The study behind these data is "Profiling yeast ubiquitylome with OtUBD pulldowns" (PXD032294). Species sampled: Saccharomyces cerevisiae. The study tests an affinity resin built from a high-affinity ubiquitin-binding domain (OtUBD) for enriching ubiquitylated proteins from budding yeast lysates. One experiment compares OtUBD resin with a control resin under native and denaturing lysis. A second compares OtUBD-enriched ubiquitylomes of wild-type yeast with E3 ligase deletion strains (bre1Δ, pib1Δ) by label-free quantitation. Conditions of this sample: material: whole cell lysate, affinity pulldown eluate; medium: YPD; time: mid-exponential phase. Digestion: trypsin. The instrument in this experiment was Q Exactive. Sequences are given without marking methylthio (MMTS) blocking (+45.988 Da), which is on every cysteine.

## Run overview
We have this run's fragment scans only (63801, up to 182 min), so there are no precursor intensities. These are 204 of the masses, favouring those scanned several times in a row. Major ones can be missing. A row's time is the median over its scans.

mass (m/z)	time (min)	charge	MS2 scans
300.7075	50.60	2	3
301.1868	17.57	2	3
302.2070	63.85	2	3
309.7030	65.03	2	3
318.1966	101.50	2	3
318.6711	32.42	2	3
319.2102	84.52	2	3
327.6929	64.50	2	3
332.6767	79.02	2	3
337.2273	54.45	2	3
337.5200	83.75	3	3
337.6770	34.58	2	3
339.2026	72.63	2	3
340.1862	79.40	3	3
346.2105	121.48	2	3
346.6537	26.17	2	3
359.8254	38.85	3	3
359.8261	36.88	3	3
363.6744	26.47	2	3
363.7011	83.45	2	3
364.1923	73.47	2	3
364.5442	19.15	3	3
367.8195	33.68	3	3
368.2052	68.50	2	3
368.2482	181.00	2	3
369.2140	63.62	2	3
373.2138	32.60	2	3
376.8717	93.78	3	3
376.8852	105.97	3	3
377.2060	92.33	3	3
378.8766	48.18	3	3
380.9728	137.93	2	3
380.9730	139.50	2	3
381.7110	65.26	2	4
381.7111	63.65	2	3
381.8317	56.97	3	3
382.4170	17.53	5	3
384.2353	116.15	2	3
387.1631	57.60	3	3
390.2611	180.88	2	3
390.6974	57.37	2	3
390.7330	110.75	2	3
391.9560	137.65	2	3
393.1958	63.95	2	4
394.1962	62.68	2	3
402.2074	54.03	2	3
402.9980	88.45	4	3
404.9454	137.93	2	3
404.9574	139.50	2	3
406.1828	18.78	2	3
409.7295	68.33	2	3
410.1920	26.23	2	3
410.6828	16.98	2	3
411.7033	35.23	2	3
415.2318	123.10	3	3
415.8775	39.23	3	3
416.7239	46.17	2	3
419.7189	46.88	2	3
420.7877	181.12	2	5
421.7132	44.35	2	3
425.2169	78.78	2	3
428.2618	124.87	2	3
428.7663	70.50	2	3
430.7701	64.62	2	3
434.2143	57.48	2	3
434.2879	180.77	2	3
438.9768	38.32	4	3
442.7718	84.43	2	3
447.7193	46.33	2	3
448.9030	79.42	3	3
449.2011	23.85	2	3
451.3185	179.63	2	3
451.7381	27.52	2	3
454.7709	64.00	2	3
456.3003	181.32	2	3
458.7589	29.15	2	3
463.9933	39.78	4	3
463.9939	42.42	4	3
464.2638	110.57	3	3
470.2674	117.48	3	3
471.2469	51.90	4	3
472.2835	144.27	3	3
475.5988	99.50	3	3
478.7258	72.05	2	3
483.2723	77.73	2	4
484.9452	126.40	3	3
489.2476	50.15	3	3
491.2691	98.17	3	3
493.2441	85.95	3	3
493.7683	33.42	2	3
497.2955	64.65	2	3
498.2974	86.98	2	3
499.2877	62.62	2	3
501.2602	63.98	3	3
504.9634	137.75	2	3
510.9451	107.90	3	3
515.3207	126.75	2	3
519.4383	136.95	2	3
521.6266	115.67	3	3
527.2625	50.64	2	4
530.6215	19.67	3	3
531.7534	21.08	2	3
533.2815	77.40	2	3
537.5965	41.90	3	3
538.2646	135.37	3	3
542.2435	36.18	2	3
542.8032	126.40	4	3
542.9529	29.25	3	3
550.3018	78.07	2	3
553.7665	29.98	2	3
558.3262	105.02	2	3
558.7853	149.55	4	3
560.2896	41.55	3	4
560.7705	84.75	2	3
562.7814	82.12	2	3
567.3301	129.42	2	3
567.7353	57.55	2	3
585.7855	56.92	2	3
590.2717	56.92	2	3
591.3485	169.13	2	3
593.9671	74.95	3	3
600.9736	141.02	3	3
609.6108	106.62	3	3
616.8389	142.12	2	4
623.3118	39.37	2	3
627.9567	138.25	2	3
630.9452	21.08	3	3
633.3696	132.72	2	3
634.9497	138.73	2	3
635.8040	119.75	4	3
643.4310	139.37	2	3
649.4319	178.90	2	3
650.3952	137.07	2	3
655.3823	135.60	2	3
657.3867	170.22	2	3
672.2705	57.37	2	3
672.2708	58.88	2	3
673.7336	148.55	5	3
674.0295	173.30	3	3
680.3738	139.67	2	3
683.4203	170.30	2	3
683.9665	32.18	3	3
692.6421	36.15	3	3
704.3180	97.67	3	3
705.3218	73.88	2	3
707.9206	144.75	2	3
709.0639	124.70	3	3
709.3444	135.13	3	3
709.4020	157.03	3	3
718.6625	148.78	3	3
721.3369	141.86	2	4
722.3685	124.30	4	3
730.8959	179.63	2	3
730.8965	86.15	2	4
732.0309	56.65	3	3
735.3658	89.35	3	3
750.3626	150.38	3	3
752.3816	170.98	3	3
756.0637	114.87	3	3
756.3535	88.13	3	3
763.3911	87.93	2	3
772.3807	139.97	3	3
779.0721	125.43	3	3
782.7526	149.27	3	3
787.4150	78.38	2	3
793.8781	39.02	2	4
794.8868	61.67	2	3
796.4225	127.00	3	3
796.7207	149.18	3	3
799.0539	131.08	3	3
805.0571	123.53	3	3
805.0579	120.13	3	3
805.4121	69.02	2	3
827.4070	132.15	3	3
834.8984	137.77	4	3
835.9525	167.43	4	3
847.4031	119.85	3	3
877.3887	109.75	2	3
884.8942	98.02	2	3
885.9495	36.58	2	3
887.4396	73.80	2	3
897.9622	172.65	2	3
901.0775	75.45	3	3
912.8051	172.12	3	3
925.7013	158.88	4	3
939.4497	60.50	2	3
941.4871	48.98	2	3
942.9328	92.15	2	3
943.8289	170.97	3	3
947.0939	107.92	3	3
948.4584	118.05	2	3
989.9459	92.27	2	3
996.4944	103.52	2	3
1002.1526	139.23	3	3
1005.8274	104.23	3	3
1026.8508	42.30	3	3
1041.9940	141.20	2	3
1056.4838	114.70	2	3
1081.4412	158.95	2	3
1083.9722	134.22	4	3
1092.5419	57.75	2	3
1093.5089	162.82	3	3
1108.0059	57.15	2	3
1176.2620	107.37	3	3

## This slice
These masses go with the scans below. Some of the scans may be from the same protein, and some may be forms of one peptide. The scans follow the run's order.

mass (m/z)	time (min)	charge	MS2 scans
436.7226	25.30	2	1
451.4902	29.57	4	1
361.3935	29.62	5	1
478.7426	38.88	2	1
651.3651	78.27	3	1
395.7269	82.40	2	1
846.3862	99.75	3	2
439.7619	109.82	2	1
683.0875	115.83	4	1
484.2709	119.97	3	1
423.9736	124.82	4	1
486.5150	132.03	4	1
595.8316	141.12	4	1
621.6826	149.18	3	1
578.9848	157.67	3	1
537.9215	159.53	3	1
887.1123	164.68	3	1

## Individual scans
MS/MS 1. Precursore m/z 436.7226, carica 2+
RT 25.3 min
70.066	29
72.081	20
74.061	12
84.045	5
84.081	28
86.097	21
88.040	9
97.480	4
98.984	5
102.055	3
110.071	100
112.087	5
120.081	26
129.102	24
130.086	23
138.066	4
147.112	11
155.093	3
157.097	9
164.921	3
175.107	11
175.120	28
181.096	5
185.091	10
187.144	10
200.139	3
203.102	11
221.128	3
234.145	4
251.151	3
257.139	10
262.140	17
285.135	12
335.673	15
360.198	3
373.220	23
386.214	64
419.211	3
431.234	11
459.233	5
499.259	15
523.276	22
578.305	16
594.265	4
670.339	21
Fragment assignments:
ion	m/z
imm(H)	110.071
y(3)+	386.214
imm(P)	70.066
y(1)+	175.120
imm(F)	120.081
y(4)+	523.276
y(5)+	670.339
y(4)++	262.140
y(5)++	335.673
internal FH	285.135
a(1)+	74.061
a(2)+	175.107
b(2)+	203.102
internal FH-CO	257.139
b(2)-H2O+	185.091
imm(R-NH3)	112.087
Assignment: TTFHPNR, 0.95

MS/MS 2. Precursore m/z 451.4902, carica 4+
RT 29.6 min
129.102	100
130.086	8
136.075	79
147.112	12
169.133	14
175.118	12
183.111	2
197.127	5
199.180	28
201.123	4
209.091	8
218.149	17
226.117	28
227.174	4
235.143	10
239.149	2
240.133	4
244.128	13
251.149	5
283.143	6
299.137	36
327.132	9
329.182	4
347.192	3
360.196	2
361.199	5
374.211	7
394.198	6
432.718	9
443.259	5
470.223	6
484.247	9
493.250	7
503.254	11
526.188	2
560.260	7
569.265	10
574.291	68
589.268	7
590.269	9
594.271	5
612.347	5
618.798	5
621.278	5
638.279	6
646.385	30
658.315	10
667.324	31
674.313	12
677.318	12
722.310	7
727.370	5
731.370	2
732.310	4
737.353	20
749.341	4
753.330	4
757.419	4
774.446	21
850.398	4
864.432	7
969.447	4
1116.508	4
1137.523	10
Fragment assignments:
ion	m/z
y(1)-H2O+	129.102
y(12)++	667.324
a(2)+	199.180
y(2)+	218.149
y(1)+	147.112
y(12)-H2O++	658.315
y(10)++	569.265
y(10)+	1137.523
y(4)+	484.247
y(7)++	432.718
y(1)-NH3+	130.086
y(7)+	864.432
y(10)-H2O++	560.260
internal PVGTD	470.223
y(5)+	612.347
y(6)+	727.370
y(11)++	618.798
y(3)-H2O+	329.182
b(2)+	227.174
y(2)-NH3+	201.123
y(3)+	347.192
y(13)++	731.370
Assignment: LLDKPVGTDHDKHEAK, 0.99
Probably co-isolated: YYAEAQR (2+), giving y(1)+ 175.118, b(2)+ 327.132, y(3)+ 374.211, y(4)+ 503.254, y(5)+ 574.291, y(6)+ 737.353

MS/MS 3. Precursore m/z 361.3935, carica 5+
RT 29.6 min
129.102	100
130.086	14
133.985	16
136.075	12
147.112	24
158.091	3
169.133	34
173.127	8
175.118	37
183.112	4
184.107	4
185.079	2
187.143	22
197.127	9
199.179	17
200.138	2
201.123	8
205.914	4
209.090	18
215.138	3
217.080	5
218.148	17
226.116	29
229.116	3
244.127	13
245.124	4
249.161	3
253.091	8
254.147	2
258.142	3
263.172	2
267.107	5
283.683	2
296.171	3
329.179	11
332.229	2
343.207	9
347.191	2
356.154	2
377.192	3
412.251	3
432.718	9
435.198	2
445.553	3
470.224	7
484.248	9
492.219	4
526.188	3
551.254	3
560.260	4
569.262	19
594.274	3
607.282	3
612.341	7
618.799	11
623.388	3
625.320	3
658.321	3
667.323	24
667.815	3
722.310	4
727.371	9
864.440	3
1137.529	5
Same neutral mass as scan 2, in a different charge state and at about the same time. Recurring here: scan 2's y(5)+, y(6)+, y(7)+, y(7)++, y(10)+, y(10)++, y(11)++ and y(12)++.
Fragment assignments:
ion	m/z
y(1)-H2O+	129.102
y(12)++	667.323
y(1)+	147.112
y(10)++	569.262
y(2)+	218.148
a(2)+	199.179
y(1)-NH3+	130.086
y(3)-H2O+	329.179
y(11)++	618.799
y(6)+	727.371
y(7)++	432.718
y(4)+	484.248
y(2)-NH3+	201.123
y(5)+	612.341
internal PVGTD	470.224
y(10)+	1137.529
y(10)-H2O++	560.260
y(12)-H2O++	658.321
y(7)+	864.440
internal VGT	258.142
internal PVGTDH	607.282
y(2)-H2O+	200.138
internal PVG	254.147
y(3)+	347.191
Assignment: LLDKPVGTDHDKHEAK, 0.99

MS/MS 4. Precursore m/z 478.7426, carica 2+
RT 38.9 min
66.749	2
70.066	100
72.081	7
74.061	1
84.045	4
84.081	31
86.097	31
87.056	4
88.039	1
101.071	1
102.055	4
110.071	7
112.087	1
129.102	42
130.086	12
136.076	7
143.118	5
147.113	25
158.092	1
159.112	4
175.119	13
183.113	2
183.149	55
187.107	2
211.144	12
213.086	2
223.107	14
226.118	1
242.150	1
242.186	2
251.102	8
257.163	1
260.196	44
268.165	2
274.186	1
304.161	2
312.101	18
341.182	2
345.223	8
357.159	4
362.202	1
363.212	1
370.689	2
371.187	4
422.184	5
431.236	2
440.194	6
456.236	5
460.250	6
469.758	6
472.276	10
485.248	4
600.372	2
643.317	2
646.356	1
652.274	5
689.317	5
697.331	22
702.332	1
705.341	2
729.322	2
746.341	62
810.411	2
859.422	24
Fragment assignments:
ion	m/z
imm(P)	70.066
y(8)+	746.341
a(2)+	183.149
imm(L/I)	86.097
y(9)+	859.422
y(1)+	175.119
b(2)+	211.144
y(3)+	345.223
imm(V)	72.081
y(4)+	460.250
y(7)+	689.317
b(3)+	268.165
y(8)-NH3+	729.322
y(1)-NH3+	158.092
y(2)+	274.186
y(2)-NH3+	257.163
imm(D)	88.039
imm(R-NH3)	112.087
Assignment: PLGGGDDAVR, 0.99

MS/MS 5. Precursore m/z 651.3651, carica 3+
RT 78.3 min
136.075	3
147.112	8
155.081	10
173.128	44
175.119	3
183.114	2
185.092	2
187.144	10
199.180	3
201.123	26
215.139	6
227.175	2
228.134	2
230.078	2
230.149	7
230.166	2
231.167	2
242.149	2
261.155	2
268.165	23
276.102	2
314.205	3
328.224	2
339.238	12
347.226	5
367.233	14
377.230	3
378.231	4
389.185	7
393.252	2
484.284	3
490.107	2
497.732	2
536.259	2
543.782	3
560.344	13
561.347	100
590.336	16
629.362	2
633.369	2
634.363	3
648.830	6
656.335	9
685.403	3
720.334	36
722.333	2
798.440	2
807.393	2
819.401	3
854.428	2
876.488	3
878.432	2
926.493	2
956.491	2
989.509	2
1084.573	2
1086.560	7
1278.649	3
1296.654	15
Fragment assignments:
ion	m/z
a(2)+	173.128
b(2)+	201.123
y(12)+	1296.654
y(1)+	147.112
y(12)++	648.830
y(3)+	347.226
y(4)+	484.284
b(3)+	314.205
y(16)++	876.488
y(12)-H2O+	1278.649
b(2)-H2O+	183.114
internal LLT	328.224
y(10)+	1084.573
y(7)+	798.440
y(8)+	926.493
Assignment: SILLTKPDGTQSNLHSIK, 0.99

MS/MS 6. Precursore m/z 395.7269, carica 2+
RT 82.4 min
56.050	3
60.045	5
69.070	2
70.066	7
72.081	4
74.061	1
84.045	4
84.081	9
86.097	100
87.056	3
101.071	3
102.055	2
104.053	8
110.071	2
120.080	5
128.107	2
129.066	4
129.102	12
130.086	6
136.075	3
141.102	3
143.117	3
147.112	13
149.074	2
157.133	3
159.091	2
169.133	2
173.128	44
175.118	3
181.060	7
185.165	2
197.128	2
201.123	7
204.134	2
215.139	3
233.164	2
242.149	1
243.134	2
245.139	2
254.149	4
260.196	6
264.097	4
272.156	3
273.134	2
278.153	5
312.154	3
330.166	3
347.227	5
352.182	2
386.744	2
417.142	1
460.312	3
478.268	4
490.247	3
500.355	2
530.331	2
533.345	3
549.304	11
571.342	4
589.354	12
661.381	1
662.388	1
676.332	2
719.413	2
Fragment assignments:
ion	m/z
imm(L/I)	86.097
internal SL-CO	173.128
y(1)+	147.112
y(1)-H2O+	129.102
y(5)+	549.304
imm(K-NH3)	84.081
imm(M)	104.053
internal SL	201.123
y(1)-NH3+	130.086
y(2)+	278.153
imm(S)	60.045
y(4)+	478.268
b(2)+	129.066
a(2)+	101.071
y(7)+	719.413
y(6)+	662.388
b(3)+	242.149
Assignment: AGIASLMK, 0.99

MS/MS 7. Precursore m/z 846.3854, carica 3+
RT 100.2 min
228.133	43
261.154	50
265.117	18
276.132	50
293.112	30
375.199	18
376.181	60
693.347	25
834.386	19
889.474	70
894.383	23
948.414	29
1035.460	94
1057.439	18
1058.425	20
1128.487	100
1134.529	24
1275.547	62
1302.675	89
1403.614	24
Fragment assignments:
ion	m/z
b(10)+	1128.487
y(9)+	1035.460
b(11)+	1275.547
y(3)+	376.181
internal FQ	276.132
y(2)+	261.154
b(2)+	228.133
y(8)+	948.414
b(12)+	1403.614
y(10)+	1134.529
b(8)+	894.383
y(7)+	834.386
b(9)+	1057.439
internal FQV	375.199
Assignment: LNADVEHDYAFQVSNEDTIN[+0.9840]NK, 0.90

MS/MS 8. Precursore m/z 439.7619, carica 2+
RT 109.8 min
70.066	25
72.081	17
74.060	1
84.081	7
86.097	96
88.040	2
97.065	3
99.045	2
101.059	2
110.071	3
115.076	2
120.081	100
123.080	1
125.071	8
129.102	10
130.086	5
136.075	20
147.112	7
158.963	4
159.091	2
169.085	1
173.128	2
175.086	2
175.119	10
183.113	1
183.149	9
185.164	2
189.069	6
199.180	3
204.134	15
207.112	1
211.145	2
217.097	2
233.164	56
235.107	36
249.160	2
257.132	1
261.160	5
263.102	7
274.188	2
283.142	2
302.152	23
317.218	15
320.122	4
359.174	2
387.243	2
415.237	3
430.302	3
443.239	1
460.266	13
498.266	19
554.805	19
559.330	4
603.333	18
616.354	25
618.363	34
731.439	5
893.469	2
Fragment assignments:
ion	m/z
imm(F)	120.081
imm(L/I)	86.097
a(2)+	233.164
y(6)+	618.363
internal IGM	302.152
y(2)+	204.134
y(3)+	317.218
y(1)-H2O+	129.102
y(1)+	147.112
imm(K-NH3)	84.081
internal GM	189.069
b(2)+	261.160
y(1)-NH3+	130.086
y(4)+	430.302
internal IGMI	415.237
Assignment: FIGMIIGK, 0.99

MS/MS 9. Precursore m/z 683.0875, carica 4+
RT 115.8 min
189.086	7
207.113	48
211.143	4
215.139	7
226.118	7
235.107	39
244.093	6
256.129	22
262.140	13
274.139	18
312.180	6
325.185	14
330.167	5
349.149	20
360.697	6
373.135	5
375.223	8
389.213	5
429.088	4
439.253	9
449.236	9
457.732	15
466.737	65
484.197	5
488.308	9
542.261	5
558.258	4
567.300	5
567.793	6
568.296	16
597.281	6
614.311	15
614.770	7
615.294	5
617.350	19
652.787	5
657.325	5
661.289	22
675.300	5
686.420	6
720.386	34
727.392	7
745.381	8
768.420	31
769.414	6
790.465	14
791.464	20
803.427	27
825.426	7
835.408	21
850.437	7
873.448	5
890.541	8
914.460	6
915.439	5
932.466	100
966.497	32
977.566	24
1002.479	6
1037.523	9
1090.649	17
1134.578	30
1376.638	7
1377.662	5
Fragment assignments:
ion	m/z
y(7)+	966.497
y(9)+	1134.578
y(6)+	803.427
y(5)+	617.350
b(5)+	614.311
y(2)+	262.140
y(8)+	1037.523
y(4)+	488.308
y(3)+	375.223
b(2)-NH3+	226.118
b(6)+	727.392
b(5)-NH3+	597.281
y(9)++	567.793
internal NEE	373.135
internal LTD	330.167
b(4)-NH3+	484.197
Assignment: KNEEILTDKEEHEPAYWELLDK, 0.90

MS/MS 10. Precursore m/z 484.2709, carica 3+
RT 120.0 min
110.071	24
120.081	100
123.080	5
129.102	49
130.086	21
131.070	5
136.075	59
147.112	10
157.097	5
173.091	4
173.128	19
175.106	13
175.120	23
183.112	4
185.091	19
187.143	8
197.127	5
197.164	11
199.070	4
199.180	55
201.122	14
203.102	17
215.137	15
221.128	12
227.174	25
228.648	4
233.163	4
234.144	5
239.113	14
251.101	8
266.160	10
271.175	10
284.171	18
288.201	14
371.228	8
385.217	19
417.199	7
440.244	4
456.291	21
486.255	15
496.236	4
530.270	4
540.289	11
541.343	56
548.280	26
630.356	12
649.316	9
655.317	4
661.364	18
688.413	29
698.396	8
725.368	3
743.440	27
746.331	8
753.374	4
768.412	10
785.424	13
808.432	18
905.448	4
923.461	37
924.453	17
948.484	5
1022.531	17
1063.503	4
Fragment assignments:
ion	m/z
imm(F)	120.081
imm(Y)	136.075
a(2)+	199.180
y(1)-H2O+	129.102
y(7)+	923.461
y(4)+	548.280
b(2)+	227.174
imm(H)	110.071
y(1)-NH3+	130.086
internal TV-CO	173.128
internal TT-H2O	185.091
y(3)+	385.217
y(5)+	661.364
y(6)+	808.432
y(2)+	284.171
y(8)+	1022.531
internal TT	203.102
internal LT	215.137
internal TV	201.122
internal TH	239.113
internal TT-CO	175.106
y(1)+	147.112
y(2)-H2O+	266.160
internal LT-CO	187.143
internal TTVD	417.199
internal LT-H2O	197.127
y(4)-H2O+	530.270
y(7)-H2O+	905.448
internal TV-H2O	183.112
Assignment: ILTTVDFLYTHK, 0.99

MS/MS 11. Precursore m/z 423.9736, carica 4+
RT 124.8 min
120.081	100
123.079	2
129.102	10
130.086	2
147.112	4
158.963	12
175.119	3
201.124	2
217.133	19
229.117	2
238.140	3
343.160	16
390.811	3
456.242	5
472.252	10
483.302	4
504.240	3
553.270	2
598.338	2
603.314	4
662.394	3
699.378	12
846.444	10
Fragment assignments:
ion	m/z
imm(F)	120.081
b(3)+	343.160
y(6)+	699.378
y(1)-H2O+	129.102
y(8)++	472.252
y(7)+	846.444
b(4)+	456.242
b(5)+	603.314
y(4)+	483.302
y(1)+	147.112
internal ENLF	504.240
a(2)+	201.124
y(5)+	598.338
b(2)+	229.117
y(1)-NH3+	130.086
Assignment: VENLFFPFTDAHKK, 0.99

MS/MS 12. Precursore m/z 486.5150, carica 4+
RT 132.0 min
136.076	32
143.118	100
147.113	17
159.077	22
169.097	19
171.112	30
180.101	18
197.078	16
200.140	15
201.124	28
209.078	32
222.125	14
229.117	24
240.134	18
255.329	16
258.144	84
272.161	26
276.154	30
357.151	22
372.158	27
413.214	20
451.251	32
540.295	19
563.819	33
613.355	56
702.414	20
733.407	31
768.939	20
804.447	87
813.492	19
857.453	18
Fragment assignments:
ion	m/z
y(2)-H2O+	258.144
y(10)++	613.355
y(9)++	563.819
y(2)+	276.154
b(3)+	272.161
b(2)+	159.077
y(3)+	413.214
y(7)+	857.453
y(1)+	147.113
Assignment: TGLADLM[+15.9949]VLRPSIFHEK, 0.99

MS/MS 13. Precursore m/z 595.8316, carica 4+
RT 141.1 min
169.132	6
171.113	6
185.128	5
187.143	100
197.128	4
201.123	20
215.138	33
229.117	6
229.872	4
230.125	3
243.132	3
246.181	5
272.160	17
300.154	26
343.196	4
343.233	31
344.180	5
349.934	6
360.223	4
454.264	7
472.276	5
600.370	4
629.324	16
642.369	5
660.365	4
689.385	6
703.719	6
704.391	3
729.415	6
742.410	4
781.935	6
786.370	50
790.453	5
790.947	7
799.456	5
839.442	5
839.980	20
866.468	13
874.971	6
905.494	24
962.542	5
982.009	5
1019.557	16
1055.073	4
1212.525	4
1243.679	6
Fragment assignments:
ion	m/z
y(3)+	343.233
internal LAD	300.154
y(15)++	905.494
y(14)++	839.980
b(3)+	272.160
y(7)+	866.468
y(4)-H2O+	454.264
y(18)+++	703.719
y(6)+	729.415
y(13)-NH3++	781.935
y(4)+	472.276
y(2)+	246.181
y(13)++	790.453
y(18)++	1055.073
b(4)+	343.196
y(5)+	600.370
Assignment: TGLADLMVLRPSIFHEKEPVK, 0.98

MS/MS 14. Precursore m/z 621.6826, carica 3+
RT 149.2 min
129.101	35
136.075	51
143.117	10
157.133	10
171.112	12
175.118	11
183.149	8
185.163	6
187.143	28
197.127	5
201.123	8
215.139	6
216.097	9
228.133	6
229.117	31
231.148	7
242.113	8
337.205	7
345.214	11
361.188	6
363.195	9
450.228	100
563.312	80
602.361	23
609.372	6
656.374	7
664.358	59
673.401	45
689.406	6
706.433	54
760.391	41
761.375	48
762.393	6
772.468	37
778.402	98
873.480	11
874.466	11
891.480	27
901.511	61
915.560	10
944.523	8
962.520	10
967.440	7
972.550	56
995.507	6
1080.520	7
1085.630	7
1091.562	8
Fragment assignments:
ion	m/z
y(4)+	450.228
y(7)+	778.402
y(5)+	563.312
b(8)+	901.511
y(6)+	664.358
b(9)+	972.550
y(7)-NH3+	761.375
b(6)+	673.401
y(7)-H2O+	760.391
b(7)+	772.468
internal VE	229.117
internal TI-CO	187.143
y(8)+	891.480
b(5)+	602.361
internal VA	171.112
y(8)-NH3+	874.466
y(1)+	175.118
y(8)-H2O+	873.480
internal VA-CO	143.117
y(9)+	962.520
y(3)+	363.195
internal NT	216.097
internal IS	201.123
y(10)+	1091.562
b(6)-NH3+	656.374
b(10)+	1085.630
b(6)++	337.205
internal TI	215.139
internal LN	228.133
internal TI-H2O	197.127
Assignment: KIFNVAVEALNTISSTR, 0.99

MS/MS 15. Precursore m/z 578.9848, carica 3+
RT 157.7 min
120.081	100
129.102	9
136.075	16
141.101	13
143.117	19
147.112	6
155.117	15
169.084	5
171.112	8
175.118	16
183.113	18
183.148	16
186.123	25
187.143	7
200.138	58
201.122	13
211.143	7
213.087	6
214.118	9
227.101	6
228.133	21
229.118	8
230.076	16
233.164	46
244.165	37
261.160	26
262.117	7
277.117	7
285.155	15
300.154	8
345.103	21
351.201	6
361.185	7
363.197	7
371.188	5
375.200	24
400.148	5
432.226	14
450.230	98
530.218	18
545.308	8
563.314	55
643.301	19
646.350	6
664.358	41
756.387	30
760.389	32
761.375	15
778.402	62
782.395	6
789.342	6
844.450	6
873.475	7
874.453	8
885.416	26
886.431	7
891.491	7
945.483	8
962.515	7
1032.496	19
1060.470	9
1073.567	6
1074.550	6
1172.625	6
Against scan 14, this peptide measures about 128.09 Da lighter. The peaks in common include scan 14's y(1)+, y(3)+, y(4)+, y(5)+, y(6)+, y(7)+, y(8)+ and y(9)+. Shifted by that mass: scan 14's b(6)+ to 545.308 (b(5)+ here), b(9)+ to 844.450 (b(8)+ here).
Fragment assignments:
ion	m/z
imm(F)	120.081
y(4)+	450.230
y(7)+	778.402
internal LN-CO	200.138
y(5)+	563.314
a(2)+	233.164
y(6)+	664.358
y(7)-H2O+	760.389
b(7)-NH3+	756.387
b(2)+	261.160
internal NV-CO	186.123
b(3)+	375.200
internal LN	228.133
internal VA-CO	143.117
internal IS-H2O	183.113
y(1)+	175.118
internal NVA	285.155
y(7)-NH3+	761.375
y(4)-H2O+	432.226
internal IS	201.122
internal NV	214.118
internal VE	229.118
internal VA	171.112
y(8)-NH3+	874.453
b(5)+	545.308
y(9)-NH3+	945.483
internal AVE	300.154
y(8)+	891.491
y(9)+	962.515
y(3)+	363.197
internal FNV	361.185
y(8)-H2O+	873.475
internal FN	262.117
b(8)+	844.450
b(11)+	1172.625
y(10)-H2O+	1073.567
y(6)-H2O+	646.350
y(10)-NH3+	1074.550
internal AVEA	371.188
Assignment: IFNVAVEALNTISSTR, 0.99

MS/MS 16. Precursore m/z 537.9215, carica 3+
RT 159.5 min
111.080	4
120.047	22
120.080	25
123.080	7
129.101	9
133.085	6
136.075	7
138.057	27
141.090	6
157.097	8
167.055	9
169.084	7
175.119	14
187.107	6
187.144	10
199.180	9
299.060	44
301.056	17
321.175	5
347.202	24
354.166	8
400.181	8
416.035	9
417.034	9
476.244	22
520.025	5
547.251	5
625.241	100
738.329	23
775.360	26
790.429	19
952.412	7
Fragment assignments:
ion	m/z
y(5)+	625.241
b(7)+	775.360
imm(F)	120.080
y(3)+	347.202
y(6)+	738.329
y(4)+	476.244
y(1)+	175.119
a(2)+	157.097
b(4)+	400.181
y(8)+	952.412
b(5)+	547.251
Assignment: SPSQFIDVLCETAR, 0.99

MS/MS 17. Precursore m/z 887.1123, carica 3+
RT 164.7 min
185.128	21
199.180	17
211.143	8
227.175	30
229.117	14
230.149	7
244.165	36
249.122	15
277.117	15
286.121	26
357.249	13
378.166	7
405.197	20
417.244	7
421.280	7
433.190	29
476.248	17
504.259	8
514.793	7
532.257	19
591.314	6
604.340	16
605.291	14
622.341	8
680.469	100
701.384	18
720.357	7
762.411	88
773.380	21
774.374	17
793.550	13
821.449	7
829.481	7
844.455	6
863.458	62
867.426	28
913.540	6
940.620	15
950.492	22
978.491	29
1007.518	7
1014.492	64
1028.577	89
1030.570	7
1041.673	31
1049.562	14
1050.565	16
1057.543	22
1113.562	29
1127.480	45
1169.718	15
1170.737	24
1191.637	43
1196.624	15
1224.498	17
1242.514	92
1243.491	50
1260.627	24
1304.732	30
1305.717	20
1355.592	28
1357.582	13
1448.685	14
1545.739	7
Fragment assignments:
ion	m/z
y(10)+	1242.514
b(10)+	1028.577
y(6)+	762.411
y(7)+	863.458
y(9)+	1127.480
b(11)+	1191.637
b(12)+	1304.732
y(8)+	978.491
y(11)+	1355.592
b(2)+	185.128
internal PLVDYL	701.384
b(5)+	476.248
y(10)-H2O+	1224.498
b(6)+	604.340
b(10)++	514.793
internal VDY	378.166
y(3)+	417.244
b(9)+	913.540
Assignment: LAAGYKPLVDYLIDCDTPTFLER, 0.99

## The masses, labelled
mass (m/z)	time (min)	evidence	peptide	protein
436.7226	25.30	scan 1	TTFHPNR	TOM1
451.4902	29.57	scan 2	LLDKPVGTDHDKHEAK	TOM1
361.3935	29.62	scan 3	LLDKPVGTDHDKHEAK	TOM1
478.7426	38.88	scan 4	PLGGGDDAVR	TOM1
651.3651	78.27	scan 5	SILLTKPDGTQSNLHSIK	IMP2'
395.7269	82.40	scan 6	AGIASLMK	TOM1
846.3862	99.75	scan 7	LNADVEHDYAFQVSNEDTIN[+0.9840]NK	GSF2
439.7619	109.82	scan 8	FIGMIIGK	TOM1
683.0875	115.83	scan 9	KNEEILTDKEEHEPAYWELLDK	TOM1
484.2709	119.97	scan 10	ILTTVDFLYTHK	TOM1
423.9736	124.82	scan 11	VENLFFPFTDAHKK	TOM1
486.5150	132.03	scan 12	TGLADLM[+15.9949]VLRPSIFHEK	GSF2
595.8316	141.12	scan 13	TGLADLMVLRPSIFHEKEPVK	GSF2
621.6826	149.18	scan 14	KIFNVAVEALNTISSTR	TOM1
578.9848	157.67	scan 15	IFNVAVEALNTISSTR	TOM1
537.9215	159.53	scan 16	SPSQFIDVLCETAR	TOM1
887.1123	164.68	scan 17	LAAGYKPLVDYLIDCDTPTFLER	TOM1

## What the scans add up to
- Scans 1, 2, 3, 4, 6, 8, 9, 10, 11, 14, 15, 16 and 17: 12 peptides of E3 ubiquitin-protein ligase TOM1 (TOM1, Q03280). These scans cover residues 15-37, 708-729, 1532-1541, 1557-1570, 1705-1720, 1852-1868, 2458-2465, 2751-2762, 2848-2861, 2984-2990 and 3004-3011 of its 3268 residues.
- Scans 7, 12 and 13: 3 peptides of Glucose-signaling factor 2 (GSF2, Q04697). These scans cover residues 7-28 and 37-57 of its 403 residues.